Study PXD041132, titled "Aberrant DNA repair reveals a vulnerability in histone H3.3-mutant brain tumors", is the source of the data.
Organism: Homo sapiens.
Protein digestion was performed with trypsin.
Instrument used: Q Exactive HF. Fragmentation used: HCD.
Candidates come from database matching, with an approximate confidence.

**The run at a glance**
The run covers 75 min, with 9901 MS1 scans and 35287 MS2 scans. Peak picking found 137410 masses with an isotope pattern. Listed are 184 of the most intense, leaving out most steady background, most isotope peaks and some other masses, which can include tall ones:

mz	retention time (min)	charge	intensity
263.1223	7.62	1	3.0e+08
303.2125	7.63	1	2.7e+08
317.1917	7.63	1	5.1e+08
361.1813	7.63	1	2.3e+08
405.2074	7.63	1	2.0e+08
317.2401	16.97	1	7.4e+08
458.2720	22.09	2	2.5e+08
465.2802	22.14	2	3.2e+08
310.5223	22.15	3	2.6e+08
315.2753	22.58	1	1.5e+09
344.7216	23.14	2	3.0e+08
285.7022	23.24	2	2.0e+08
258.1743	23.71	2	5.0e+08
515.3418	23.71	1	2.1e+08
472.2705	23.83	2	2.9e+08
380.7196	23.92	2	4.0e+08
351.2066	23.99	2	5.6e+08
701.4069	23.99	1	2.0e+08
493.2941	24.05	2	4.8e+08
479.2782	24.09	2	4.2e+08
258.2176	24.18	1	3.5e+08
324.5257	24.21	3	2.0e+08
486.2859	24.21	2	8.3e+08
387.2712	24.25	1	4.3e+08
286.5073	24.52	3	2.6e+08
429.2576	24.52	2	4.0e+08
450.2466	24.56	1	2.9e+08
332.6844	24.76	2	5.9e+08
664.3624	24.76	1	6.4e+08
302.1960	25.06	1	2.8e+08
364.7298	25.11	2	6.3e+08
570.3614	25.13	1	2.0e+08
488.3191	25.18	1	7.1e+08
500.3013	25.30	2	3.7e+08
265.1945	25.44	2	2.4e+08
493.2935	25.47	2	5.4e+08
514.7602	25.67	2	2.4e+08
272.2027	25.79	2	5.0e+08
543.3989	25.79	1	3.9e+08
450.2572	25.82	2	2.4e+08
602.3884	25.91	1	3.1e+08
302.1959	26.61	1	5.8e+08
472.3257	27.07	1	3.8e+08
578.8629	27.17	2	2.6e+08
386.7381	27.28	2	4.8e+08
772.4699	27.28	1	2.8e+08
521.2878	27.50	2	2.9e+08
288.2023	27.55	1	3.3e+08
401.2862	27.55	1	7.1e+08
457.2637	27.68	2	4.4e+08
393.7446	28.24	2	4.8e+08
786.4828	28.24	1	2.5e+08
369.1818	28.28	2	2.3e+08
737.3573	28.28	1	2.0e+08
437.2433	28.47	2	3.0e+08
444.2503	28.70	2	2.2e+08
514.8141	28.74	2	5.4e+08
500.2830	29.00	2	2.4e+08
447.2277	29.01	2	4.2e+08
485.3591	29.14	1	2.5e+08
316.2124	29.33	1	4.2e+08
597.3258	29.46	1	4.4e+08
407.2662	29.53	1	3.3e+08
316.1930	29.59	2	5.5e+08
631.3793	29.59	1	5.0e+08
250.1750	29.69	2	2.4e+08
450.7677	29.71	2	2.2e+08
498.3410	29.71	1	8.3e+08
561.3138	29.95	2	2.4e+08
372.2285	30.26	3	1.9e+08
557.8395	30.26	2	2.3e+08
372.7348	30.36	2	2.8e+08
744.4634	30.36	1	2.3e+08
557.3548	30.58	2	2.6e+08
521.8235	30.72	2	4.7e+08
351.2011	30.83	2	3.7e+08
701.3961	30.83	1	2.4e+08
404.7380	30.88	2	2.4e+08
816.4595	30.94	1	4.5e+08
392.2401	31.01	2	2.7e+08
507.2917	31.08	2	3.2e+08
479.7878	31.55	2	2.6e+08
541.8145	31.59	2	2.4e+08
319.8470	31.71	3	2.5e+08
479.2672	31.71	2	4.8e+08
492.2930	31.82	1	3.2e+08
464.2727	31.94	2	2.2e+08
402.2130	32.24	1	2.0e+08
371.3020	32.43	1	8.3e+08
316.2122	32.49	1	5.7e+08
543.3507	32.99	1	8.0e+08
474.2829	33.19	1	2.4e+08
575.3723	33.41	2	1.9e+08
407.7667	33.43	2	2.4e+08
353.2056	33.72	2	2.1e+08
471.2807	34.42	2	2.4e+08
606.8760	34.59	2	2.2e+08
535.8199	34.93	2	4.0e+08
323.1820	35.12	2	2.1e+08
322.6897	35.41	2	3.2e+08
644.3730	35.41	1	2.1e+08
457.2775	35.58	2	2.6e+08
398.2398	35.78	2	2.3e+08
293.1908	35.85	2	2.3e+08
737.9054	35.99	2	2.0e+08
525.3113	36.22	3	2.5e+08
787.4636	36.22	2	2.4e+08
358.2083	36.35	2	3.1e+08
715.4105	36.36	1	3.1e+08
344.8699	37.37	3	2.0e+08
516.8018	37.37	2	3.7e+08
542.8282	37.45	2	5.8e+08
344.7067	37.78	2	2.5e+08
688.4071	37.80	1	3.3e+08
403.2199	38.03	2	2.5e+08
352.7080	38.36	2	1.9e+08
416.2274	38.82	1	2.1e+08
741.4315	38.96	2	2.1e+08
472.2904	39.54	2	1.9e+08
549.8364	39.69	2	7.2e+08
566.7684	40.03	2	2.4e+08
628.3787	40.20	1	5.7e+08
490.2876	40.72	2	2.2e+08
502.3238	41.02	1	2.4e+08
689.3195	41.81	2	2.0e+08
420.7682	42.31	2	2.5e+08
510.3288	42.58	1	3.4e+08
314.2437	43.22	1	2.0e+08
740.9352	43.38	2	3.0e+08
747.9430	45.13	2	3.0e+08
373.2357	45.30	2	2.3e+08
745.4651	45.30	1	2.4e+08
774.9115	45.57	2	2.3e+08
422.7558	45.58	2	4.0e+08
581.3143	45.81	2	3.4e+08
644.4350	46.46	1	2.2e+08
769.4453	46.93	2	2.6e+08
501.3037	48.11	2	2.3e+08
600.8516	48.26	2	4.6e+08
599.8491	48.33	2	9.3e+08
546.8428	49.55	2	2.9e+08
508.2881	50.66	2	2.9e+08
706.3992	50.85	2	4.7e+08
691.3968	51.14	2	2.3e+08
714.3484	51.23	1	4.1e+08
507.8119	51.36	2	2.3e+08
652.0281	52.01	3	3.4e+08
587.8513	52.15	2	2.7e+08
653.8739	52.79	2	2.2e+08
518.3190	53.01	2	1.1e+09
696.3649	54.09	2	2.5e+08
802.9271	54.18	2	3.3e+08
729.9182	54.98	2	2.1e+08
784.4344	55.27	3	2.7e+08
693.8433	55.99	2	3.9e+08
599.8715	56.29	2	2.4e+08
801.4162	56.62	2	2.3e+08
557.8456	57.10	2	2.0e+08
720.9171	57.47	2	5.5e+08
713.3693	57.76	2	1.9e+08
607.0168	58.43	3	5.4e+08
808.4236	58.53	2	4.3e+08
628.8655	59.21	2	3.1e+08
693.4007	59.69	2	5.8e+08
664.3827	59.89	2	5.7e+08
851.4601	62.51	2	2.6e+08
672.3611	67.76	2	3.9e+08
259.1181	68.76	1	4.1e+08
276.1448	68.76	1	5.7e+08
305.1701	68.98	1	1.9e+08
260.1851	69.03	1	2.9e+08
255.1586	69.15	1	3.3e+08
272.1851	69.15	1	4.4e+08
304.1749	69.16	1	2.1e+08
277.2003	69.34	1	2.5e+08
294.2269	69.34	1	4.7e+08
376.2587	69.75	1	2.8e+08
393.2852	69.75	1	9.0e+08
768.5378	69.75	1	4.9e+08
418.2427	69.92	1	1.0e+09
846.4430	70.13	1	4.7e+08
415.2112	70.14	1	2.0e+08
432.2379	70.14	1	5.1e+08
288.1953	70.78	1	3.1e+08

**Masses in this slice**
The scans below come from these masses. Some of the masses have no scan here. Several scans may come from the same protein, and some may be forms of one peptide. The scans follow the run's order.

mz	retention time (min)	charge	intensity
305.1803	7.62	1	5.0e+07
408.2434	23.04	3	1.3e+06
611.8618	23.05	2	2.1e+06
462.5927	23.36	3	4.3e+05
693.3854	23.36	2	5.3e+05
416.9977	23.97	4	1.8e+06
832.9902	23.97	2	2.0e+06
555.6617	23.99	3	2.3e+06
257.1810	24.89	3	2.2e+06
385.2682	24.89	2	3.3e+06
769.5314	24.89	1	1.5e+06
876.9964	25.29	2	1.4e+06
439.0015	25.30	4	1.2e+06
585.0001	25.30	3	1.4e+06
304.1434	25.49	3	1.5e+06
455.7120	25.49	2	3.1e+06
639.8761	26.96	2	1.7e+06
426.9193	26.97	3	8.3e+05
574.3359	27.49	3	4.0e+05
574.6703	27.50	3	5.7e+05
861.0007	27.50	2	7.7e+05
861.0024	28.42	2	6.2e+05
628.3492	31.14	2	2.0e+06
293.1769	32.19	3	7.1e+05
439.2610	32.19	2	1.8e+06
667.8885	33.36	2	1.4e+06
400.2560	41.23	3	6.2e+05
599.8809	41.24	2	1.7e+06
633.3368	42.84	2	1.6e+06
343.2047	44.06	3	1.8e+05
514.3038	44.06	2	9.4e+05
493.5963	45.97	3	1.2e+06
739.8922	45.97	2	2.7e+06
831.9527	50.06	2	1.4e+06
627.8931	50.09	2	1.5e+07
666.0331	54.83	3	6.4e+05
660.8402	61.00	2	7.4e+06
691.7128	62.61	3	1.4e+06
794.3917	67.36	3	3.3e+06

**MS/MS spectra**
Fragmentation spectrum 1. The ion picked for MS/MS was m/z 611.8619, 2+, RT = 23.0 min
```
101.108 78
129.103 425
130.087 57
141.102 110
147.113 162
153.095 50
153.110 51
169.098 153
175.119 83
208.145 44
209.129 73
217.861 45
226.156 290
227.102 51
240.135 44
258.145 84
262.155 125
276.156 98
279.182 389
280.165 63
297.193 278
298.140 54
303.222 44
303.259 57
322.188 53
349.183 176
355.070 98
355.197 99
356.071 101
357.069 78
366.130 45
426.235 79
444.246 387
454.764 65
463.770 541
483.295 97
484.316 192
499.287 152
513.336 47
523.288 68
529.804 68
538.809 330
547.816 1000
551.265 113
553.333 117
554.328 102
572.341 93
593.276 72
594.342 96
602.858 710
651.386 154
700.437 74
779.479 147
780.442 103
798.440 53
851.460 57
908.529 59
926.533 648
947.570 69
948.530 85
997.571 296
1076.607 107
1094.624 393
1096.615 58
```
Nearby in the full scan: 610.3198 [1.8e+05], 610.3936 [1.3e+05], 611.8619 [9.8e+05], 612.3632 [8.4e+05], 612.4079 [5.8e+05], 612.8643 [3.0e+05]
Best match: KPAPEKKPAEK
Assignment confidence: 0.99
Annotation: y1 147.113 | y2 276.156 | y4 444.246 | y5 572.341 | y6 700.437 | y8 926.533 | y8++ 463.770 | y9 997.571 | y9++ 499.287 | y10 1094.624 | y10++ 547.816 | b2 226.156 | b3 297.193 | b5 523.288 | b6 651.386 | b7 779.479 | b9 947.570 | b10 1076.607 | b10++ 538.809 | y1-H2O 129.103 | y1-NH3 130.087 | y2-H2O 258.145 | y4-H2O 426.235 | y5-H2O 554.328 | y8-H2O 908.529 | y8-H2O++ 454.764 | b2-H2O 208.145 | b2-NH3 209.129 | b3-H2O 279.182 | b3-NH3 280.165 | b10-H2O++ 529.804 | a1 101.108 | prec-H2O++ 602.858 | internal PA-CO 141.102 | internal PA 169.098 | internal PE 227.102 | internal APE 298.140 | internal PEK 355.197 | internal PEKK 483.295

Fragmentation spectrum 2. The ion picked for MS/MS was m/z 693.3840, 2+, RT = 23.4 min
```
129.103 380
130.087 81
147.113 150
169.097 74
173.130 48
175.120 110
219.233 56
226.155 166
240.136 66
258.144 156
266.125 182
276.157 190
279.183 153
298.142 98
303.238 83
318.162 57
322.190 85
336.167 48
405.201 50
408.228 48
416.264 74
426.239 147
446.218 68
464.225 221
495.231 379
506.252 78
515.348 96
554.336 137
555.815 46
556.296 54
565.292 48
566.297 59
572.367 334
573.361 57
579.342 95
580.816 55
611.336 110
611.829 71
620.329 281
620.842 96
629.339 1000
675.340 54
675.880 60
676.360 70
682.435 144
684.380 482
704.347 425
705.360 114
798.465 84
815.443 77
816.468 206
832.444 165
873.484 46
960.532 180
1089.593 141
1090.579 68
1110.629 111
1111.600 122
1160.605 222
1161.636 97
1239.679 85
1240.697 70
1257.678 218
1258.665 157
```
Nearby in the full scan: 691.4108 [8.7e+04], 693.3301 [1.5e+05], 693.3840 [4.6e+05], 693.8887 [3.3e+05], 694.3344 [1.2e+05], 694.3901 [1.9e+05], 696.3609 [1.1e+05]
Best match: KPAEKKPTTEEK
Assignment confidence: 0.99
Annotation: y1 147.113 | y2 276.157 | y3 405.201 | y4 506.252 | y6 704.347 | y7 832.444 | y8 960.532 | y9 1089.593 | y10 1160.605 | y10++ 580.816 | y11 1257.678 | y11++ 629.339 | b2 226.155 | b4 426.239 | b5 554.336 | b6 682.435 | b10 1110.629 | b10++ 555.815 | b11 1239.679 | b11++ 620.329 | y1-H2O 129.103 | y1-NH3 130.087 | y2-H2O 258.144 | b3-H2O 279.183 | b4-H2O 408.228 | b11-H2O++ 611.336 | b11-NH3++ 611.829 | prec-H2O++ 684.380 | internal PA 169.097 | internal PAE 298.142

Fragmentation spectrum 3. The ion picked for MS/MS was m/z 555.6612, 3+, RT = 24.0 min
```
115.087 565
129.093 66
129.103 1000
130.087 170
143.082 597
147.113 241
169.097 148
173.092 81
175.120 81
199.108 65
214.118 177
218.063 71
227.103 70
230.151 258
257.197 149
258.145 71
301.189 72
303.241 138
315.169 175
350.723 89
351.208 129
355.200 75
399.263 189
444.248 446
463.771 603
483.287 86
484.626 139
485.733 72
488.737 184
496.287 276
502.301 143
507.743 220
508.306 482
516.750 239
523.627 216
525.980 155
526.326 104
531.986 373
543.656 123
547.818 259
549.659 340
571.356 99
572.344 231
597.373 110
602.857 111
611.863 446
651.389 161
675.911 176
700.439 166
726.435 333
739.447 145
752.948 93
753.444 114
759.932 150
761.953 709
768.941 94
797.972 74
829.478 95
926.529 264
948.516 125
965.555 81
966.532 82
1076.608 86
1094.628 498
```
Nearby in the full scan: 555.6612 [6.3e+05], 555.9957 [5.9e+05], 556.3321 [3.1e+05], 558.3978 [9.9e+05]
Compared with scan 1, this peptide measures about 442.25 Da heavier. Shared peaks include scan 1's y1, y4, y5, y6, y8, y8++, y10 and y10++. Shifted by that mass, divided by the ion's charge: that scan's b3 to 739.447 (b8 here), b5 to 965.555 (b10 here), b10++ to 759.932 (b15++ here).
Best match: AAATKKPAPEKKPAEK
Assignment confidence: 0.99
Annotation: y1 147.113 | y4 444.248 | y5 572.344 | y6 700.439 | y6++ 350.723 | y7 829.478 | y8 926.529 | y8++ 463.771 | y10 1094.628 | y10++ 547.818 | y11++ 611.863 | y12++ 675.911 | y13++ 726.435 | y13+++ 484.626 | y14++ 761.953 | y14+++ 508.306 | y15+++ 531.986 | b2 143.082 | b3 214.118 | b4 315.169 | b6 571.356 | b8 739.447 | b10 965.555 | b15++ 759.932 | y1-H2O 129.103 | y1-NH3 130.087 | y2-H2O 258.145 | y14-H2O++ 752.948 | y14-NH3++ 753.444 | b7-NH3 651.389 | b10-NH3 948.516 | b11-NH3 1076.608 | b12-NH3++ 602.857 | a2 115.087 | prec-H2O+++ 549.659 | internal PA 169.097 | internal AT 173.092 | internal PE-CO 199.108 | internal PE 227.103 | internal TK 230.151 | internal KK 257.197 | internal ATK 301.189 | internal PEK 355.200

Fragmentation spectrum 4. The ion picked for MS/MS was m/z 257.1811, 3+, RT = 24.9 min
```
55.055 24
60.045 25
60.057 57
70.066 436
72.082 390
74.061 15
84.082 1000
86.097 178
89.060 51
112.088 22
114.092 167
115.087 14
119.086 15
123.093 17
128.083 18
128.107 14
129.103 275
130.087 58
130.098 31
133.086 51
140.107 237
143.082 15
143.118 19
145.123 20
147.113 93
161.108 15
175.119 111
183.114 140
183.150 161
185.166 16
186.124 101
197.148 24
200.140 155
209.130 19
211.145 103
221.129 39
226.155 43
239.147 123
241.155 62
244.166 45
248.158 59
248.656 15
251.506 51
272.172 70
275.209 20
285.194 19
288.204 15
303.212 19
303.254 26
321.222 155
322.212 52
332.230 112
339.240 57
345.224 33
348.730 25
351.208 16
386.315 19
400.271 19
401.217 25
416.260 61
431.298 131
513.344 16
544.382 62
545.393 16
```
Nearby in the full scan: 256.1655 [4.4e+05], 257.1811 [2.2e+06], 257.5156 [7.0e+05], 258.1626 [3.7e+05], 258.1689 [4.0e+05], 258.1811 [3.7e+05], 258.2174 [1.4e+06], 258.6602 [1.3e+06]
Best match: KPLVGKK
Assignment confidence: 0.99
Annotation: y1 147.113 | y1++ 74.061 | y2 275.209 | y3 332.230 | y4 431.298 | y5 544.382 | y6++ 321.222 | b2 226.155 | b3 339.240 | y1-H2O 129.103 | y1-NH3 130.087 | b2-NH3 209.130 | b3-NH3 322.212 | b4-NH3++ 211.145 | b6-H2O++ 303.212 | prec-NH3+++ 251.506 | internal VGK 285.194 | imm(P) 70.066 | imm(V) 72.082 | imm(K-NH3) 84.082 | imm(L/I) 86.097

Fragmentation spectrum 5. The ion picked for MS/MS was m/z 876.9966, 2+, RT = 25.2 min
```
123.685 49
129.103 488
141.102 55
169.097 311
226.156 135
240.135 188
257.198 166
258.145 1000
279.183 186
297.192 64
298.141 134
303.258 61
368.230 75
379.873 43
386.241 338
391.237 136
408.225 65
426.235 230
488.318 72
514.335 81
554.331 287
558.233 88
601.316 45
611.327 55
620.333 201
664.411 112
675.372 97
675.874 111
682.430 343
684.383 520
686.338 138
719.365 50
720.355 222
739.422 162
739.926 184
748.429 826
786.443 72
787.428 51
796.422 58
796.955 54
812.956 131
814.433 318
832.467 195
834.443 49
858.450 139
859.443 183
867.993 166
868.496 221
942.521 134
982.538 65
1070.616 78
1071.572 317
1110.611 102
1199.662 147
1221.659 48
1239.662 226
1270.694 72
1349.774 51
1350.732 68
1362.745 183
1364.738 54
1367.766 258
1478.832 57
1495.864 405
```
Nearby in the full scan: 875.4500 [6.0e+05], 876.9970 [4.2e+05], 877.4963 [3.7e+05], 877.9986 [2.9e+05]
Relative to scan 2, this peptide measures about 367.23 Da heavier. The peaks in common include scan 2's b2, b4, b5, b6, b10, b11 and b11++. Shifted by that mass, divided by the ion's charge: scan 2's y1 to 514.335 (y5 here), y6 to 1071.572 (y10 here), y7 to 1199.662 (y11 here), y11++ to 812.956 (y15++ here).
Best match: KPAEKKPTTEEKKPAA
Assignment confidence: 0.99
Annotation: y3 258.145 | y4 386.241 | y5 514.335 | y10 1071.572 | y11 1199.662 | y15++ 812.956 | b2 226.156 | b3 297.192 | b4 426.235 | b5 554.331 | b6 682.430 | b10 1110.611 | b11 1239.662 | b11++ 620.333 | b12 1367.766 | b12++ 684.383 | b13 1495.864 | b13++ 748.429 | b14++ 796.955 | b15++ 832.467 | y3-H2O 240.135 | y4-H2O 368.230 | b3-H2O 279.183 | b4-H2O 408.225 | b6-H2O 664.411 | b11-H2O 1221.659 | b11-H2O++ 611.327 | b12-NH3 1350.732 | b12-H2O++ 675.372 | b12-NH3++ 675.874 | b13-NH3 1478.832 | b13-H2O++ 739.422 | prec-H2O++ 867.993 | internal PA-CO 141.102 | internal PA 169.097 | internal KK 257.198 | internal PAE 298.141 | internal PTTEEK 686.338 | b13-H2O++ isotope 739.926 | prec-H2O++ isotope 868.496

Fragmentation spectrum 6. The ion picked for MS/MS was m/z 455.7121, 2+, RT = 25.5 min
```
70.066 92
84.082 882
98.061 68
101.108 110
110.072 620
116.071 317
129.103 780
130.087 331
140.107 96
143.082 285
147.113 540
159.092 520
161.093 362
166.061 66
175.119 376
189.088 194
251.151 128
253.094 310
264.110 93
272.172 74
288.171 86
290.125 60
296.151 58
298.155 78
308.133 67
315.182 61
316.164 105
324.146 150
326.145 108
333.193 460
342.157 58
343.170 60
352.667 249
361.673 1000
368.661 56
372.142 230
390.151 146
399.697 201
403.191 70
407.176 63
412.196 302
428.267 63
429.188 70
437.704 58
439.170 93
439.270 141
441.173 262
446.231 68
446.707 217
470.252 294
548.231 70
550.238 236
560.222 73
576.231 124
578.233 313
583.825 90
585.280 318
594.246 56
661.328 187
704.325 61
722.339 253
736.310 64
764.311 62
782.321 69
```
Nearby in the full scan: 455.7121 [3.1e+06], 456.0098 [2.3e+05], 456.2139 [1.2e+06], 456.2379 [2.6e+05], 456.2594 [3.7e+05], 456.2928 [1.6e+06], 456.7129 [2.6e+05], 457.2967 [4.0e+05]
Best match: STHDHWK
Assignment confidence: 0.99
Annotation: y1 147.113 | y2 333.193 | y3 470.252 | y4 585.280 | y5 722.339 | y5++ 361.673 | y6++ 412.196 | b2 189.088 | b3 326.145 | b4 441.173 | b5 578.233 | b6 764.311 | y1-H2O 129.103 | y1-NH3 130.087 | y2-H2O 315.182 | y2-NH3 316.164 | y5-H2O 704.325 | y5-H2O++ 352.667 | y6-H2O++ 403.191 | b3-H2O 308.133 | b5-H2O 560.222 | a2 161.093 | a3 298.155 | a5 550.238 | prec-H2O++ 446.707 | internal HD 253.094 | internal HW-CO 296.151 | internal HW 324.146 | internal HDH 390.151 | internal DHW 439.170 | internal HDHW 576.231 | imm(K-NH3) 84.082 | imm(K) 101.108 | imm(H) 110.072 | imm(W) 159.092

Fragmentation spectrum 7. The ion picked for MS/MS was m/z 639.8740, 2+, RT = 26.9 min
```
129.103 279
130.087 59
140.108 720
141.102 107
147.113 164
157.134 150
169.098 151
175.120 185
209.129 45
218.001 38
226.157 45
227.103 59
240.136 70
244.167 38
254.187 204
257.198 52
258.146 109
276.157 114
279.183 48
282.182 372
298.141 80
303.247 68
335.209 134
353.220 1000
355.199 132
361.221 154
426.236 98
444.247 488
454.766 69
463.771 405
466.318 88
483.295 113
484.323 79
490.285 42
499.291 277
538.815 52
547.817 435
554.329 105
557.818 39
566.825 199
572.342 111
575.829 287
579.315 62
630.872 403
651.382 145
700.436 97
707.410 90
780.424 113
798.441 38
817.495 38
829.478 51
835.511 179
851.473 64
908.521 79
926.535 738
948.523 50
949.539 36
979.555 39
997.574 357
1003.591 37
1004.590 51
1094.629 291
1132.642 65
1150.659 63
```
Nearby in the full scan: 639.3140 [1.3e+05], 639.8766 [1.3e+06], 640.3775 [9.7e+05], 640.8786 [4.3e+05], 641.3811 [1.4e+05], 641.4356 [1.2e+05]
Compared with scan 1, the neutral mass is about 56.02 Da heavier. Shared peaks include scan 1's y5, y6, y8, y8++, y9, y9++, y10 and y10++. Shifted by that mass: scan 1's b2 to 282.182, b3 to 353.220, b5 to 579.315, b6 to 707.410, b7 to 835.511.
Best match: K[Propionyl]PAPEKKPAEK
Assignment confidence: 0.90
Annotation: y1 147.113 | y2 276.157 | y4 444.247 | y5 572.342 | y6 700.436 | y7 829.478 | y8 926.535 | y8++ 463.771 | y9 997.574 | y9++ 499.291 | y10 1094.629 | y10++ 547.817 | b2 282.182 | b3 353.220 | b5 579.315 | b6 707.410 | b7 835.511 | b9 1003.591 | b10 1132.642 | b10++ 566.825 | y1-H2O 129.103 | y1-NH3 130.087 | y2-H2O 258.146 | y4-H2O 426.236 | y5-H2O 554.329 | y8-H2O 908.521 | y8-H2O++ 454.766 | y9-H2O 979.555 | y9-H2O++ 490.285 | y10-H2O++ 538.815 | b3-H2O 335.209 | b7-H2O 817.495 | b10-H2O++ 557.818 | a1 157.134 | a2 254.187 | prec-H2O++ 630.872 | internal PA-CO 141.102 | internal PA 169.098 | internal KP 226.157 | internal PE 227.103 | internal KK 257.198 | internal APE 298.141 | internal PEK 355.199 | internal PEKK 483.295 | internal PAPEKK 651.382

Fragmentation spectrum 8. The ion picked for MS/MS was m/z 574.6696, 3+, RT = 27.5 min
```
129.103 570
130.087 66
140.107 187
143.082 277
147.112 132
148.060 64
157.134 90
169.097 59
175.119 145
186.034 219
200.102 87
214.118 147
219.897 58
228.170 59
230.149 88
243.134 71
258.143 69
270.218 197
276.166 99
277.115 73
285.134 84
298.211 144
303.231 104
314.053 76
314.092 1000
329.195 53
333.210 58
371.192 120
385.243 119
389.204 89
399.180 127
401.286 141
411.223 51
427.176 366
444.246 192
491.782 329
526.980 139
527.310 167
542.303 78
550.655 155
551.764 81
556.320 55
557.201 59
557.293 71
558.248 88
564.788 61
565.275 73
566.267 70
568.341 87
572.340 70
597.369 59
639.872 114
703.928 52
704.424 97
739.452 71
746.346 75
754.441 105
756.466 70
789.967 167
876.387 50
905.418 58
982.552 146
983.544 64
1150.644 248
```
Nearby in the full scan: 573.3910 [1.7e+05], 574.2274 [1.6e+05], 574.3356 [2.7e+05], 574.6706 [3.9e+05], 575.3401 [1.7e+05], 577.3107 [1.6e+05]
Best match: AAATKKPAPEK[Propionyl]KPAEK with an M+1 precursor
Assignment confidence: 0.85
Annotation: y1 147.112 | y4 444.246 | y5 572.340 | y6 756.466 | y8 982.552 | y8++ 491.782 | y9++ 527.310 | y10 1150.644 | y11++ 639.872 | y12++ 703.928 | y13++ 754.441 | y14++ 789.967 | y14+++ 526.980 | y15+++ 550.655 | b2 143.082 | b3 214.118 | b8 739.452 | y1-H2O 129.103 | y1-NH3 130.087 | y2-H2O 258.143 | prec-H2O+++ 568.341 | internal PEK[Propionyl] 411.223 | y12++ isotope 704.424

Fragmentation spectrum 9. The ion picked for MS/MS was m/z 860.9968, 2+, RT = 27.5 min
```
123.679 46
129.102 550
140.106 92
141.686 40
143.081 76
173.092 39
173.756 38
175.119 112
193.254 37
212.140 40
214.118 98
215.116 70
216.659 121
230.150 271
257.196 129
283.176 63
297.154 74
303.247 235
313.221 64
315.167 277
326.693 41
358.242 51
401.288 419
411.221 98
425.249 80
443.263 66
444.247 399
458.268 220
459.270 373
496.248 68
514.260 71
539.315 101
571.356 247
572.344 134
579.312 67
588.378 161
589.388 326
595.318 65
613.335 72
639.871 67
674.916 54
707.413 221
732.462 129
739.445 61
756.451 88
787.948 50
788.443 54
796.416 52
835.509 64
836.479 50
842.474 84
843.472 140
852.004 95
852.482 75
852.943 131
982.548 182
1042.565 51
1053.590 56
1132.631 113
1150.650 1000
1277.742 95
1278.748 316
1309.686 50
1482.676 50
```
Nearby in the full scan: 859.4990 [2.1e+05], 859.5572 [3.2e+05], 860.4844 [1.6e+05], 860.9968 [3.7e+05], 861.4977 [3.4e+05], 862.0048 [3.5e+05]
Against scan 3, the neutral mass is about 56.02 Da heavier. The peaks in common include that scan's b2, b3, b4, b6, b8, y4 and y5. Moved by the same mass, divided by the ion's charge: scan 3's b15++ to 787.948, y6 to 756.451, y8 to 982.548, y10 to 1150.650, y11++ to 639.871.
Best match: AAATKKPAPEK[Propionyl]KPAEK
Assignment confidence: 0.85
Annotation: y4 444.247 | y5 572.344 | y6 756.451 | y8 982.548 | y9 1053.590 | y10 1150.650 | y11 1278.748 | y11++ 639.871 | b2 143.081 | b3 214.118 | b4 315.167 | b5 443.263 | b6 571.356 | b8 739.445 | b12 1277.742 | b15++ 787.948 | y1-H2O 129.102 | b4-H2O 297.154 | b5-H2O 425.249 | b11-NH3 1132.631 | prec-H2O++ 852.004 | prec-NH3++ 852.482 | internal AT 173.092 | internal TK-H2O 212.140 | internal TK 230.150 | internal KK 257.196 | internal K[Propionyl]K 313.221 | internal TKK 358.242 | internal PEK[Propionyl] 411.221 | internal PEK[Propionyl]K 539.315 | internal PAPEK[Propionyl] 579.312 | b15++ isotope 788.443

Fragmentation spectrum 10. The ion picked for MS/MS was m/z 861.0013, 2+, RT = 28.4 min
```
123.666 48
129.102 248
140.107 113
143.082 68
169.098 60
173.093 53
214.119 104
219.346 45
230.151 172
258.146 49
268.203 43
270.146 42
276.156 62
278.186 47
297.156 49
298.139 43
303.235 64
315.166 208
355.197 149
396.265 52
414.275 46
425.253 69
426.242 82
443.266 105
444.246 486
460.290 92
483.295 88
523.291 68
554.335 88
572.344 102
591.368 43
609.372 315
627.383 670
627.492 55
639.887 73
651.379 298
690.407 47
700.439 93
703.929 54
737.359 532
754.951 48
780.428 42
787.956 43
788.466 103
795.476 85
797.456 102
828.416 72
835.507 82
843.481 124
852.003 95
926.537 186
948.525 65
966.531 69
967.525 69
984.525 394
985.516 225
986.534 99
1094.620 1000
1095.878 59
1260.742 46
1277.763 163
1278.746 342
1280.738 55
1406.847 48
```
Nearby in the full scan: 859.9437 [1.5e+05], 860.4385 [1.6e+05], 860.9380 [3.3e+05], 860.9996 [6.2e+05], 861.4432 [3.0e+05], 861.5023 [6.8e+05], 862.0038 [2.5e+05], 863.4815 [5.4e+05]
Same precursor as scan 9. A modification may sit on another residue here, which would move the fragments between the two sites. Shared peaks include scan 9's b3, b4, b5, b12, b15++, y4, y5 and y11.
Best match: AAATKK[Propionyl]PAPEKKPAEK
Assignment confidence: 0.90
Annotation: y2 276.156 | y4 444.246 | y5 572.344 | y6 700.439 | y8 926.537 | y10 1094.620 | y11 1278.746 | y12 1406.847 | y12++ 703.929 | b2 143.082 | b3 214.119 | b4 315.166 | b5 443.266 | b6 627.383 | b8 795.476 | b12 1277.763 | b15++ 787.956 | y1-H2O 129.102 | y2-H2O 258.146 | y5-H2O 554.335 | b4-H2O 297.156 | b5-H2O 425.253 | b5-NH3 426.242 | b6-H2O 609.372 | b12-NH3 1260.742 | prec-H2O++ 852.003 | internal PA 169.098 | internal AT 173.093 | internal TK 230.151 | internal APE 298.139 | internal PEK 355.197 | internal TKK[Propionyl]-H2O 396.265 | internal TKK[Propionyl] 414.275 | internal PEKK 483.295 | internal PAPEK 523.291

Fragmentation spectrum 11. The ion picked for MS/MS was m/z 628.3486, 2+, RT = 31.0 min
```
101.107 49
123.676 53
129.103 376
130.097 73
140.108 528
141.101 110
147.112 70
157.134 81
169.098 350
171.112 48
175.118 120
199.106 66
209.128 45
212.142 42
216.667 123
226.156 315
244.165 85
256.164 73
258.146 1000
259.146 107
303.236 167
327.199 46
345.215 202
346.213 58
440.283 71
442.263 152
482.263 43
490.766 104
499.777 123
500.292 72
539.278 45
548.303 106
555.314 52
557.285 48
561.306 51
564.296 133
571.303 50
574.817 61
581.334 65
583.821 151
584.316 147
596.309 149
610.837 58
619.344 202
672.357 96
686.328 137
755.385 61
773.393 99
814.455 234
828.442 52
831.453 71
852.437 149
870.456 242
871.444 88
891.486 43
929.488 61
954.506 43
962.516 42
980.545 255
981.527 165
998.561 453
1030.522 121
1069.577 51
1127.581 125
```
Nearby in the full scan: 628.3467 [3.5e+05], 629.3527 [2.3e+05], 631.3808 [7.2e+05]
Against scan 5, this peptide measures about 497.30 Da lighter. Recurring here: that scan's b2 and y3. Shifted by that mass, divided by the ion's charge: scan 5's b13 to 998.561 (b8 here), b13++ to 499.777 (b8++ here), b14++ to 548.303 (b9++ here), b15++ to 583.821 (b10++ here), y15++ to 564.296 (y10++ here).
Best match: KPTTEEKK[Propionyl]PAA
Assignment confidence: 0.55
Could also be: KPTTEEK[Propionyl]KPAA 0.35
The fragments leave the site open.
Annotation (top candidate): y3 258.146 | y4 442.263 | y7 828.442 | y8 929.488 | y9 1030.522 | y10 1127.581 | y10++ 564.296 | b2 226.156 | b3 327.199 | b5 557.285 | b6 686.328 | b8 998.561 | b8++ 499.777 | b9++ 548.303 | b10++ 583.821 | b2-NH3 209.128 | b5-H2O 539.278 | b8-H2O 980.545 | b8-NH3 981.527 | b8-H2O++ 490.766 | b10-H2O++ 574.817 | a1 101.107 | prec-H2O++ 619.344 | internal PA-CO 141.101 | internal PA 169.098 | internal PT-CO 171.112 | internal PT 199.106 | internal EEKK[Propionyl] 571.303

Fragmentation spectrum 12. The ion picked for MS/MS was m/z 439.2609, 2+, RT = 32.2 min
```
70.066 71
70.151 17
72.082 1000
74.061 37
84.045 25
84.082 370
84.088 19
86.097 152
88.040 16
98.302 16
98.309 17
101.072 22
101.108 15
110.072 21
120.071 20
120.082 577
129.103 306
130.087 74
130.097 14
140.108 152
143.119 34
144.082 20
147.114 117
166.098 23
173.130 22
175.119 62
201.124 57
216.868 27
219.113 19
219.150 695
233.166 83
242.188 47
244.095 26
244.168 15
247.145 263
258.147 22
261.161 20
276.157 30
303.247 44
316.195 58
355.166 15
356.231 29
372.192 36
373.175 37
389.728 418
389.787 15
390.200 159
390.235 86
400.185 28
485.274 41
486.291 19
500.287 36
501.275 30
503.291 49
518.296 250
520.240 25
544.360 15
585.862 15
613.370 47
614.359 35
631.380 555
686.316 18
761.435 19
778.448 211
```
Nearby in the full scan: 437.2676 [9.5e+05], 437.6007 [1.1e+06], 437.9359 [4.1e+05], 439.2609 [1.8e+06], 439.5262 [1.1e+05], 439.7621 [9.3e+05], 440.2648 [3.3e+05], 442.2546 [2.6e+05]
Best match: VFLKNEK
Assignment confidence: 0.99
Annotation: y1 147.114 | y2 276.157 | y3 390.200 | y4 518.296 | y5 631.380 | y5++ 316.195 | y6 778.448 | y6++ 389.728 | b2 247.145 | y1-H2O 129.103 | y1-NH3 130.087 | y2-H2O 258.147 | y3-H2O 372.192 | y3-NH3 373.175 | y4-H2O 500.287 | y5-H2O 613.370 | y5-NH3 614.359 | a2 219.150 | internal FL-CO 233.166 | internal LK 242.188 | internal NE 244.095 | internal FL 261.161 | internal LKN 356.231 | internal LKNE 485.274 | imm(V) 72.082 | imm(E-H2O) 84.045 | imm(K-NH3) 84.082 | imm(L/I) 86.097 | imm(K) 101.108 | imm(F) 120.082

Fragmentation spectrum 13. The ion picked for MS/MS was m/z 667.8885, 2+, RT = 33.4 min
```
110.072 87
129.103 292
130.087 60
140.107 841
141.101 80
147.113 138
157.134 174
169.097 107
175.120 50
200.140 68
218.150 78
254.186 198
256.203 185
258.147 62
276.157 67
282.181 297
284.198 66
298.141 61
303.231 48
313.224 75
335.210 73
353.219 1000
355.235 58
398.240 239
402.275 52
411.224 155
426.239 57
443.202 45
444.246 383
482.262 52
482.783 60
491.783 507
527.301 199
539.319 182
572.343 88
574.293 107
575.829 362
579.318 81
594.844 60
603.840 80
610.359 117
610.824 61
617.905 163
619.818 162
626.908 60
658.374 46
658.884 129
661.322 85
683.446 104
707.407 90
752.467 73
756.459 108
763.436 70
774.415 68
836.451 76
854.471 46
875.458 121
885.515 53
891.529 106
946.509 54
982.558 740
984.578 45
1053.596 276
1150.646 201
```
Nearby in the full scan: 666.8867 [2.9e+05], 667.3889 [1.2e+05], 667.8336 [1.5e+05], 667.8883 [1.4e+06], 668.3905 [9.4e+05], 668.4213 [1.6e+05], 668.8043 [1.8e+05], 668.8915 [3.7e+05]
Relative to scan 7, this peptide measures about 56.03 Da heavier. Shared peaks include that scan's b2, b3, b5, y1, y2, y4 and y5. Moved by the same mass, divided by the ion's charge: that scan's b6 to 763.436, b7 to 891.529, y6 to 756.459, y8 to 982.558, y8++ to 491.783.
Best match: K[Propionyl]PAPEK[Propionyl]KPAEK
Assignment confidence: 0.75
Could also be: K[Propionyl]PAPEKK[Propionyl]PAEK 0.05; [Propionyl]-KPAPEK[Propionyl]KPAEK 0.05
The fragments leave the site open.
Annotation (top candidate): y1 147.113 | y2 276.157 | y4 444.246 | y5 572.343 | y6 756.459 | y8 982.558 | y8++ 491.783 | y9 1053.596 | y9++ 527.301 | y10 1150.646 | y10++ 575.829 | b2 282.181 | b3 353.219 | b5 579.318 | b6 763.436 | b7 891.529 | y1-H2O 129.103 | y1-NH3 130.087 | y2-H2O 258.147 | y4-H2O 426.239 | b3-H2O 335.210 | a1 157.134 | a2 254.186 | prec-H2O++ 658.884 | internal PA-CO 141.101 | internal PA 169.097 | internal APE 298.141 | internal K[Propionyl]K 313.224 | internal PEK[Propionyl] 411.224 | internal APEK[Propionyl] 482.262 | internal PEK[Propionyl]K 539.319 | internal PAPEK[Propionyl]K 707.407

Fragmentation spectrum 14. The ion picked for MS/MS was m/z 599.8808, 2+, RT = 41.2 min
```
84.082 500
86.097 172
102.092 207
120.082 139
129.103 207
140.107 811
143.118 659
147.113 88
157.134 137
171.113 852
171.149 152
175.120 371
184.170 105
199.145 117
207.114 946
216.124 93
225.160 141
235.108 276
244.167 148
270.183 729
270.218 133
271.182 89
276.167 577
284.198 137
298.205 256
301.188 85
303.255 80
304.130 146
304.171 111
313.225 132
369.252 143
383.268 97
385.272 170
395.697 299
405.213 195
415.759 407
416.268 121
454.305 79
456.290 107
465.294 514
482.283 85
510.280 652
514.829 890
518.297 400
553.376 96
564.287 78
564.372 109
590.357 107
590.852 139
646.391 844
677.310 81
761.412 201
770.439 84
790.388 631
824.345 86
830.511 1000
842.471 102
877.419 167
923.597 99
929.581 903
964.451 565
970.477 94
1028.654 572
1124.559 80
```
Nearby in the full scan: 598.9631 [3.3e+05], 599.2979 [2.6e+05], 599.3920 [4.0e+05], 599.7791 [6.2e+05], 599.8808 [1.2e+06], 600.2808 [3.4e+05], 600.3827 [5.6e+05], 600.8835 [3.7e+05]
Best match: AVVVK[Propionyl]KIETR
Assignment confidence: 0.90
Annotation: y1 175.120 | y2 276.167 | y3 405.213 | y4 518.297 | y5 646.391 | y6 830.511 | y6++ 415.759 | y7 929.581 | y7++ 465.294 | y8 1028.654 | y8++ 514.829 | b2 171.113 | b3 270.183 | b4 369.252 | b5 553.376 | b8 923.597 | y7-H2O++ 456.290 | a2 143.118 | internal VV-CO 171.149 | internal VV 199.145 | internal VK[Propionyl] 284.198 | internal K[Propionyl]K 313.225 | internal VVK[Propionyl] 383.268 | imm(K-NH3) 84.082 | imm(L/I) 86.097

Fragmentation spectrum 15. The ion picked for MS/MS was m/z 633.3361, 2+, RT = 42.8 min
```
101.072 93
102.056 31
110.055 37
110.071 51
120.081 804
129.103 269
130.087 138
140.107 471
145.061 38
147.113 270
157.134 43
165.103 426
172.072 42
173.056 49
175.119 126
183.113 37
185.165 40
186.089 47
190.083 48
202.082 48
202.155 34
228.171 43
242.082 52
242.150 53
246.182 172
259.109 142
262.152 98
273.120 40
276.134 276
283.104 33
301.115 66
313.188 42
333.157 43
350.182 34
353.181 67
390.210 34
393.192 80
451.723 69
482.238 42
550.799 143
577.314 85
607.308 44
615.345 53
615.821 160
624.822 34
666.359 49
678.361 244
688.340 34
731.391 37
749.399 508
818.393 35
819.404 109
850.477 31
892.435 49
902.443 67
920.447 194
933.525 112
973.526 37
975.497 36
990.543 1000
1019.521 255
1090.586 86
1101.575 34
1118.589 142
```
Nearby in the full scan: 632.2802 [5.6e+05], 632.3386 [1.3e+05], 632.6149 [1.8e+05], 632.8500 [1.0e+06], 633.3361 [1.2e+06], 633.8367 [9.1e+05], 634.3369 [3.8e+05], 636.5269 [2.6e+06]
Best match: FQGK[Propionyl]ATK[Propionyl]MSR
Assignment confidence: 0.90
Annotation: y1 175.119 | y2 262.152 | y3 393.192 | y4 577.314 | y5 678.361 | y6 749.399 | y7 933.525 | y8 990.543 | b2 276.134 | b3 333.157 | y6-H2O 731.391 | y9-NH3 1101.575 | y9-H2O++ 550.799 | b2-NH3 259.109 | prec-NH3++ 624.822 | internal QG 186.089 | internal GK[Propionyl] 242.150 | internal GK[Propionyl]A 313.188 | imm(Q) 101.072 | imm(F) 120.081

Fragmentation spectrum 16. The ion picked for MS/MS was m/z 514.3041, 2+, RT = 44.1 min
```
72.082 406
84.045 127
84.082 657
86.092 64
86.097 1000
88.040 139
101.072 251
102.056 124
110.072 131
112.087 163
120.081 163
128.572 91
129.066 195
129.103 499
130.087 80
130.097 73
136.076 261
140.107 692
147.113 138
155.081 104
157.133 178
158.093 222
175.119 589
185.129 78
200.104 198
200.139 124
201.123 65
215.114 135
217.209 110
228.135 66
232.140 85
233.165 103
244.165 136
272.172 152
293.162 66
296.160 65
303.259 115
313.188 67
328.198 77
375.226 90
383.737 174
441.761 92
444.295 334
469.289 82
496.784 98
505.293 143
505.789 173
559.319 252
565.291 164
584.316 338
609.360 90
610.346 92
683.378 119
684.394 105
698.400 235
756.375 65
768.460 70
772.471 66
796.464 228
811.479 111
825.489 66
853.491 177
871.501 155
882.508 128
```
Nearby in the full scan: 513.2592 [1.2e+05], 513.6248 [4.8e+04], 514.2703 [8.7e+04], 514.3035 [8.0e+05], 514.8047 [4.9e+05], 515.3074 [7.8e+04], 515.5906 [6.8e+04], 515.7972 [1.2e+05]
Best match: GAALRDVLGR
Assignment confidence: 0.99
Annotation: y1 175.119 | y2 232.140 | y4 444.295 | y5 559.319 | b2 129.066 | b3 200.104 | b4 313.188 | b5 469.289 | b6 584.316 | b7 683.378 | b8 796.464 | b9 853.491 | y1-NH3 158.093 | y2-NH3 215.114 | y3-NH3 328.198 | y6-NH3 698.400 | y7-NH3 811.479 | y8-NH3++ 441.761 | a2 101.072 | prec-NH3++ 505.789 | internal AL-CO 157.133 | internal AL 185.129 | imm(V) 72.082 | imm(L/I) 86.097 | imm(D) 88.040 | imm(R-NH3) 112.087

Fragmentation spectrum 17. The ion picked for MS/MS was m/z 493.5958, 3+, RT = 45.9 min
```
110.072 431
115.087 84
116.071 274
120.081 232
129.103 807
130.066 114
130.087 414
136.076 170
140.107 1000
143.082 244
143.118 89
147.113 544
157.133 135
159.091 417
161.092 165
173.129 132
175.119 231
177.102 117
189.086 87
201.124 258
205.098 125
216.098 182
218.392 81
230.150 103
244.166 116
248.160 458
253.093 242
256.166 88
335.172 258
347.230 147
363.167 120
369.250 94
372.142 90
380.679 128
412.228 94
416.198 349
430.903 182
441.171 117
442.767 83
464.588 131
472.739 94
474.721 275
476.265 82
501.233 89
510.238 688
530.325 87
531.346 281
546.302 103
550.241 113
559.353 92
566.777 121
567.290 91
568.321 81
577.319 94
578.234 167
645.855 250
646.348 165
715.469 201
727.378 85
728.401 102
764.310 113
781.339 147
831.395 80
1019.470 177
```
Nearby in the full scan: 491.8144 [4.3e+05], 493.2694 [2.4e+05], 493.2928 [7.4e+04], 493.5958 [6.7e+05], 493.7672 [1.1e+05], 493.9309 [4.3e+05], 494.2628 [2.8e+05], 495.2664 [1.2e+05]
Against scan 6, the neutral mass is about 568.36 Da heavier. Shared peaks include scan 6's b2, b4, b5, b6 and y1. Shifted by that mass, divided by the ion's charge: scan 6's y5++ to 645.855 (y10++ here).
Best match: STHDHWK[Propionyl]ALVTK
Assignment confidence: 0.90
Annotation: y1 147.113 | y2 248.160 | y3 347.230 | y5 531.346 | y6 715.469 | y9++ 577.319 | y10++ 645.855 | y10+++ 430.903 | y11+++ 464.588 | b2 189.086 | b4 441.171 | b5 578.234 | b6 764.310 | b7++ 474.721 | b8 1019.470 | b8++ 510.238 | b9++ 566.777 | y1-H2O 129.103 | y1-NH3 130.087 | y2-H2O 230.150 | y2-NH3++ 116.071 | y7-NH3++ 442.767 | y9-H2O++ 568.321 | b8-H2O++ 501.233 | a2 161.092 | internal VT-CO 173.129 | internal VT 201.124 | internal HD 253.093 | internal K[Propionyl]A 256.166 | internal K[Propionyl]AL 369.250 | imm(H) 110.072 | imm(W) 159.091

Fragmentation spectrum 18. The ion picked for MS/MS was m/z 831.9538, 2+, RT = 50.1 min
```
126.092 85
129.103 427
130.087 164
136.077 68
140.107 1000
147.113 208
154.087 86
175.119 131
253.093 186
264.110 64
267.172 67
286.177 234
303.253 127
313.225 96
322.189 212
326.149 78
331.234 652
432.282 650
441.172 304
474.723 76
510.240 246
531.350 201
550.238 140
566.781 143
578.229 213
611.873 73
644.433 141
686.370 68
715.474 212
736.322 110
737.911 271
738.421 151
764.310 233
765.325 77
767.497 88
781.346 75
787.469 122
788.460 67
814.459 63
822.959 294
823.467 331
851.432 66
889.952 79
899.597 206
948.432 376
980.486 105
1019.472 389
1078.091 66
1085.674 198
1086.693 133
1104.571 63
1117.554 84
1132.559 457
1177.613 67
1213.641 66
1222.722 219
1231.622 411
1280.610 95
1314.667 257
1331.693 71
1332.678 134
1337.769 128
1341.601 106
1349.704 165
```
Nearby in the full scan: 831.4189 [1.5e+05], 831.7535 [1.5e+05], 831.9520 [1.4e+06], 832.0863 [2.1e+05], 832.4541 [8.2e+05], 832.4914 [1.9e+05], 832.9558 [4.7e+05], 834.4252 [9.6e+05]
Against scan 17, the neutral mass is about 184.13 Da heavier. Shared peaks include scan 17's b4, b5, b6, b7++, b8, b8++, b9++ and y1. Shifted by that mass, divided by the ion's charge: scan 17's y2 to 432.282 (y3 here), y3 to 531.350 (y4 here), y5 to 715.474 (y6 here), y6 to 899.597 (y7 here), y10++ to 737.911 (y11++ here).
Best match: STHDHWK[Propionyl]ALVTK[Propionyl]K
Assignment confidence: 0.90
Annotation: y1 147.113 | y2 331.234 | y3 432.282 | y4 531.350 | y5 644.433 | y6 715.474 | y7 899.597 | y8 1085.674 | y9 1222.722 | y9++ 611.873 | y10 1337.769 | y11++ 737.911 | b3 326.149 | b4 441.172 | b5 578.229 | b6 764.310 | b7 948.432 | b7++ 474.723 | b8 1019.472 | b8++ 510.240 | b9 1132.559 | b9++ 566.781 | b10 1231.622 | b11 1332.678 | y1-H2O 129.103 | y1-NH3 130.087 | y2-H2O 313.225 | b11-H2O 1314.667 | a5 550.238 | a6 736.322 | prec-H2O++ 822.959 | internal HD 253.093 | internal TK[Propionyl] 286.177 | prec-H2O++ isotope 823.467

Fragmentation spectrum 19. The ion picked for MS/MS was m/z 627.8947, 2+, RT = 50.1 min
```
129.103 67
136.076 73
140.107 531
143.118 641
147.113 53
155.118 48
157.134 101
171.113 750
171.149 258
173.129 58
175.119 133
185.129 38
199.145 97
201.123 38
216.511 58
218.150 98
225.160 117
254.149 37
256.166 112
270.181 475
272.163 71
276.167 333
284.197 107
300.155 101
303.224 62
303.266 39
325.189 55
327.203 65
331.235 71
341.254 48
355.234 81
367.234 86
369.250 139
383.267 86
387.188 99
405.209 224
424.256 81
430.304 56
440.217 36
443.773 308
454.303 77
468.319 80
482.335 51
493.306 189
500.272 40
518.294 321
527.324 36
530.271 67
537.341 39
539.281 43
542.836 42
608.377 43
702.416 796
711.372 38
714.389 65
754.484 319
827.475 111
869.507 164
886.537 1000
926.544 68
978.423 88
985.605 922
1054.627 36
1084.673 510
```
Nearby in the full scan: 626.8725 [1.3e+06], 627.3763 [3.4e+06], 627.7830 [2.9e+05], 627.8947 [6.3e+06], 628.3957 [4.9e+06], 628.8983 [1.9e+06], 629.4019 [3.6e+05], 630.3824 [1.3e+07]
Relative to scan 14, the neutral mass is about 56.03 Da heavier. The peaks in common include scan 14's b2, b3, b4, y1, y2, y3 and y4. Shifted by that mass, divided by the ion's charge: that scan's y5 to 702.416, y6 to 886.537, y6++ to 443.773, y7 to 985.605, y7++ to 493.306.
Best match: AVVVK[Propionyl]K[Propionyl]IETR
Assignment confidence: 0.90
Annotation: y1 175.119 | y2 276.167 | y3 405.209 | y4 518.294 | y5 702.416 | y6 886.537 | y6++ 443.773 | y7 985.605 | y7++ 493.306 | y8 1084.673 | y8++ 542.836 | b2 171.113 | b3 270.181 | b4 369.250 | y6-NH3 869.507 | a2 143.118 | a4 341.254 | internal VV-CO 171.149 | internal VV 199.145 | internal VK[Propionyl] 284.197 | internal VVK[Propionyl] 383.267 | internal VK[Propionyl]K[Propionyl] 468.319 | internal K[Propionyl]K[Propionyl]I 482.335

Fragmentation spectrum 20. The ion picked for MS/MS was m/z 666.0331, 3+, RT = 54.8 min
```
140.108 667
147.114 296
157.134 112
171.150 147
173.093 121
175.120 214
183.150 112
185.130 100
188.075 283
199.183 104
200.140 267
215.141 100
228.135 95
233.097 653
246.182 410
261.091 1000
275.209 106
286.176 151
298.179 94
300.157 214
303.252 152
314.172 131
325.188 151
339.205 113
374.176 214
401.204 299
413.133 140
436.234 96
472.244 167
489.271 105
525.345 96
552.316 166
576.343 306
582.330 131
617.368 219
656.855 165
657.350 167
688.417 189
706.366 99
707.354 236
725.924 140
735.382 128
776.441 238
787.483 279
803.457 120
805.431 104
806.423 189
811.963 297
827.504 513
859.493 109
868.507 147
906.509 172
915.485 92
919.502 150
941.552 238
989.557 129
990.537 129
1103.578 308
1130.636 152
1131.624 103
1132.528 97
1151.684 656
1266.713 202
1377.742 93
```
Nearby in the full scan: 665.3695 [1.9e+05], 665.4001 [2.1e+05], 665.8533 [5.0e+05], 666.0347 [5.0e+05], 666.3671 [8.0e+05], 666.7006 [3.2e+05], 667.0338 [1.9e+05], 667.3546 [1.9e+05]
Best match: MEIATK[Propionyl]DPLNPIKQDVK
Assignment confidence: 0.90
Annotation: y1 147.114 | y2 246.182 | y4 489.271 | y5 617.368 | y7 827.504 | y8 941.552 | y10 1151.684 | y10++ 576.343 | y11 1266.713 | y12++ 725.924 | y13++ 776.441 | y14++ 811.963 | y15++ 868.507 | b2 261.091 | b3 374.176 | y4-NH3 472.244 | y14-NH3++ 803.457 | y15-H2O++ 859.493 | a2 233.097 | internal IA-CO 157.134 | internal AT 173.093 | internal IA 185.130 | internal LN-CO 200.140 | internal LN 228.135 | internal TK[Propionyl] 286.176 | internal K[Propionyl]D 300.157 | internal EIA 314.172 | internal PLN 325.188 | internal TK[Propionyl]D 401.204 | internal PIKQD 582.330

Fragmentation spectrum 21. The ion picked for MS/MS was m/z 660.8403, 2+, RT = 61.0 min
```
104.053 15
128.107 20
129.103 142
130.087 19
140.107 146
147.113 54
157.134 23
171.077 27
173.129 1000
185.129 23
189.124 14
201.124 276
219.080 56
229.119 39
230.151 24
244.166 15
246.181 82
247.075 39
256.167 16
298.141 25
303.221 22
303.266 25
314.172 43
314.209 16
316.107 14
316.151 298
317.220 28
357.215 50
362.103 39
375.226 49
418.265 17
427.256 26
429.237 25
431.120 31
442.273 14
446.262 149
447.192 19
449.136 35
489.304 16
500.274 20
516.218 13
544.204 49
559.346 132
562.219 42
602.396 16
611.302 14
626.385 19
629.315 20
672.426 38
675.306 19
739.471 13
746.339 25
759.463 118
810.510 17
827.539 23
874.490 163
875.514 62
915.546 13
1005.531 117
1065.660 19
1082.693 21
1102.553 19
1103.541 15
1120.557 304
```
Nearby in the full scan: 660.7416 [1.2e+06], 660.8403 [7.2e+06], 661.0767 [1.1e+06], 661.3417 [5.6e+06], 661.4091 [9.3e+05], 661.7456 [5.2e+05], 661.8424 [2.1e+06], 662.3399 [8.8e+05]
Best match: SLDMDSIIAEVK
Assignment confidence: 0.99
Annotation: y1 147.113 | y2 246.181 | y3 375.226 | y4 446.262 | y5 559.346 | y6 672.426 | y7 759.463 | y8 874.490 | y9 1005.531 | y10 1120.557 | b2 201.124 | b3 316.151 | b4 447.192 | b5 562.219 | y1-H2O 129.103 | y1-NH3 130.087 | y3-H2O 357.215 | y4-NH3 429.237 | y10-H2O 1102.553 | y10-NH3 1103.541 | b3-H2O 298.141 | b5-H2O 544.204 | a2 173.129 | internal IA-CO 157.134 | internal IA 185.129 | internal DM-CO 219.080 | internal LD 229.119 | internal DM 247.075 | internal IAE 314.172 | internal SII 314.209 | internal DMD 362.103 | internal IIAE 427.256 | internal DMDS 449.136 | imm(M) 104.053

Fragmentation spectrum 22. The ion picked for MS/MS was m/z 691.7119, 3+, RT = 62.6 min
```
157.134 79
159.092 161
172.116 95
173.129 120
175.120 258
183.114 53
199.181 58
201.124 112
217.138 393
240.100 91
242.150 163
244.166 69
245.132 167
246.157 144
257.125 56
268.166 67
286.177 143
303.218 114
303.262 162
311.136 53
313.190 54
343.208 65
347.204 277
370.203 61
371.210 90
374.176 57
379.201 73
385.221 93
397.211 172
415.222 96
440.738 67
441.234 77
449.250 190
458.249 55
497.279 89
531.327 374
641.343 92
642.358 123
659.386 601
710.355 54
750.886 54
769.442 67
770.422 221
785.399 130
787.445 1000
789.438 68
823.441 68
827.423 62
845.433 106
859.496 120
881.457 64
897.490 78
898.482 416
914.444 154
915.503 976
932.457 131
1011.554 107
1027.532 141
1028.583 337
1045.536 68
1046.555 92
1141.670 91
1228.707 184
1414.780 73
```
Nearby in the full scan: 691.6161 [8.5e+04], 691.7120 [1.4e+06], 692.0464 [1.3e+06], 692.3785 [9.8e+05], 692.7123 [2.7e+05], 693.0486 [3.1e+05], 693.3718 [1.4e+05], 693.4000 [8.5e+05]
Best match: MLETK[Propionyl]WSLLQQQK[Propionyl]TAR
Assignment confidence: 0.90
Annotation: y1 175.120 | y2 246.157 | y3 347.204 | y4 531.327 | y5 659.386 | y6 787.445 | y7 915.503 | y7++ 458.249 | y8 1028.583 | y9 1141.670 | y10 1228.707 | y11 1414.780 | b2 245.132 | b3 374.176 | b6 845.433 | b7 932.457 | b8 1045.536 | y5-NH3 642.358 | y6-H2O 769.442 | y6-NH3 770.422 | y6-H2O++ 385.221 | y7-H2O 897.490 | y7-NH3 898.482 | y7-H2O++ 449.250 | y8-NH3 1011.554 | b6-H2O 827.423 | b7-H2O 914.444 | b8-H2O 1027.532 | a2 217.138 | internal SL-CO 173.129 | internal SL-H2O 183.114 | internal SL 201.124 | internal LQ 242.150 | internal QQ 257.125 | internal TK[Propionyl]-H2O 268.166 | internal TK[Propionyl] 286.177 | internal QK[Propionyl] 313.190 | internal K[Propionyl]W 371.210 | internal ETK[Propionyl]-H2O 397.211 | internal ETK[Propionyl] 415.222 | imm(W) 159.092

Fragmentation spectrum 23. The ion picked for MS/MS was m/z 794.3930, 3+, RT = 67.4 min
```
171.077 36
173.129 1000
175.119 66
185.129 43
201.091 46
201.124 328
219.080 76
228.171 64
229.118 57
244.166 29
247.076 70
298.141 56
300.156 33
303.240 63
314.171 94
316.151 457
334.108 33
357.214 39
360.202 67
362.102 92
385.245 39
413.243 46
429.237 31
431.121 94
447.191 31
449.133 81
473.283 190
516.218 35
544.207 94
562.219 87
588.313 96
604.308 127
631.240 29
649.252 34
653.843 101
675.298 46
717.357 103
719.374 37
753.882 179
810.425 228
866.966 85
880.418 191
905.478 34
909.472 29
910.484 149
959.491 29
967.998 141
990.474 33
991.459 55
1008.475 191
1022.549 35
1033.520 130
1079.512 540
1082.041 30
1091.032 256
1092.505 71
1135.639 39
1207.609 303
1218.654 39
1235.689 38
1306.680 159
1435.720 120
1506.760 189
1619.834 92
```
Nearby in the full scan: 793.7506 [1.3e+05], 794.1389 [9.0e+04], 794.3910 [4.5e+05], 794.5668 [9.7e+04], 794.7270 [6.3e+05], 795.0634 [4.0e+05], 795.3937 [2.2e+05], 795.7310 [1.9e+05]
Relative to scan 21, this peptide measures about 1060.49 Da heavier. Recurring here: that scan's b2, b3, b4 and b5. Shifted by that mass: that scan's y1 to 1207.609 (y10 here), y2 to 1306.680 (y11 here), y3 to 1435.720 (y12 here), y4 to 1506.760 (y13 here), y5 to 1619.834 (y14 here).
Best match: SLDMDSIIAEVKAQYEDIANR
Assignment confidence: 0.99
Annotation: y1 175.119 | y3 360.202 | y4 473.283 | y5 588.313 | y6 717.357 | y7 880.418 | y8 1008.475 | y9 1079.512 | y10 1207.609 | y10++ 604.308 | y11 1306.680 | y11++ 653.843 | y12 1435.720 | y13 1506.760 | y13++ 753.882 | y14 1619.834 | y14++ 810.425 | y15++ 866.966 | y16++ 910.484 | y17++ 967.998 | y18++ 1033.520 | y19++ 1091.032 | b2 201.124 | b3 316.151 | b4 447.191 | b5 562.219 | b6 649.252 | y8-H2O 990.474 | y8-NH3 991.459 | y17-NH3++ 959.491 | b3-H2O 298.141 | b5-H2O 544.207 | b6-H2O 631.240 | a2 173.129 | internal IA 185.129 | internal DM-CO 219.080 | internal VK 228.171 | internal LD 229.118 | internal DM 247.076 | internal AEV 300.156 | internal IAE 314.171 | internal MDS 334.108 | internal EVK 357.214 | internal DMD 362.102 | internal SIIA 385.245 | internal IAEV 413.243 | internal DSII 429.237 | internal DMDS 449.133

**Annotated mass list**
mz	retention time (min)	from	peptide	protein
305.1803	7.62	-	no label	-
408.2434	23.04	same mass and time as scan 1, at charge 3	KPAPEKKPAEK	RPL4
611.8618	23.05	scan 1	KPAPEKKPAEK	RPL4
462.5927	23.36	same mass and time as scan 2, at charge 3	KPAEKKPTTEEK	RPL4
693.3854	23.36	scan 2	KPAEKKPTTEEK	RPL4
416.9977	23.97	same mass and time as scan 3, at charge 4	AAATKKPAPEKKPAEK	RPL4
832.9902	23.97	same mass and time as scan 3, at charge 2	AAATKKPAPEKKPAEK	RPL4
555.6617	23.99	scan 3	AAATKKPAPEKKPAEK	RPL4
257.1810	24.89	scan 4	KPLVGKK	RPL4
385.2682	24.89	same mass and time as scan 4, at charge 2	KPLVGKK	RPL4
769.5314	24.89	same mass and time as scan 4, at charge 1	KPLVGKK	RPL4
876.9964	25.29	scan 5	KPAEKKPTTEEKKPAA	RPL4
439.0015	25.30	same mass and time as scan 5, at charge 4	KPAEKKPTTEEKKPAA	RPL4
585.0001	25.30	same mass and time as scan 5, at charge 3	KPAEKKPTTEEKKPAA	RPL4
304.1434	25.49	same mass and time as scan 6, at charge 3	STHDHWK	PPA1
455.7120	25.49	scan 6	STHDHWK	PPA1
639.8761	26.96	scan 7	K[Propionyl]PAPEKKPAEK	RPL4
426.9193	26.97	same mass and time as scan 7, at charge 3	K[Propionyl]PAPEKKPAEK	RPL4
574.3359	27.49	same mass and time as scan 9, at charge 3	AAATKKPAPEK[Propionyl]KPAEK	RPL4
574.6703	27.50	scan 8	AAATKKPAPEK[Propionyl]KPAEK with an M+1 precursor	RPL4
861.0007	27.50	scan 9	AAATKKPAPEK[Propionyl]KPAEK	RPL4
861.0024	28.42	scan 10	AAATKK[Propionyl]PAPEKKPAEK	RPL4
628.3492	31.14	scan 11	KPTTEEKK[Propionyl]PAA (site uncertain)	RPL4
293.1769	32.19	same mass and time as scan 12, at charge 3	VFLKNEK	PPA1
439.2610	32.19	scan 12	VFLKNEK	PPA1
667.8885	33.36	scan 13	K[Propionyl]PAPEK[Propionyl]KPAEK (site uncertain)	RPL4
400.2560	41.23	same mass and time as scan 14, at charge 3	AVVVK[Propionyl]KIETR	KRT8 (or a close relative)
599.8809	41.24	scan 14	AVVVK[Propionyl]KIETR	KRT8 (or a close relative)
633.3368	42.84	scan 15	FQGK[Propionyl]ATK[Propionyl]MSR	AARSD1
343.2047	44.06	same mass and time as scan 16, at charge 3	GAALRDVLGR	PDXP
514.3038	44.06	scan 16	GAALRDVLGR	PDXP
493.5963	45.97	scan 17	STHDHWK[Propionyl]ALVTK	PPA1
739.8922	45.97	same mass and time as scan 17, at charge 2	STHDHWK[Propionyl]ALVTK	PPA1
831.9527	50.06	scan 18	STHDHWK[Propionyl]ALVTK[Propionyl]K	PPA1
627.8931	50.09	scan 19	AVVVK[Propionyl]K[Propionyl]IETR	KRT8 (or a close relative)
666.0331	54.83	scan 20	MEIATK[Propionyl]DPLNPIKQDVK	PPA1
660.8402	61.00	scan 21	SLDMDSIIAEVK	KRT8 (or a close relative)
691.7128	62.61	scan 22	MLETK[Propionyl]WSLLQQQK[Propionyl]TAR	KRT8 (or a close relative)
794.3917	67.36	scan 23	SLDMDSIIAEVKAQYEDIANR	KRT8 (or a close relative)

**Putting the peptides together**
- Scans 1, 2, 3, 4, 5, 7, 8, 9, 10, 11 and 13: 6 peptides of Large ribosomal subunit protein uL4 (RPL4, P36578). These scans cover residues 394-427 of its 427 residues.
- Scans 6, 12, 17, 18 and 20: 5 peptides of Inorganic pyrophosphatase (PPA1, Q15181). These scans cover residues 19-25, 58-74 and 222-234 of its 289 residues.
- Scans 14, 19, 21, 22 and 23: 4 peptides of Keratin, type II cytoskeletal 8 (KRT8, P05787). These scans cover residues 118-133, 253-273 and 460-469 of its 483 residues.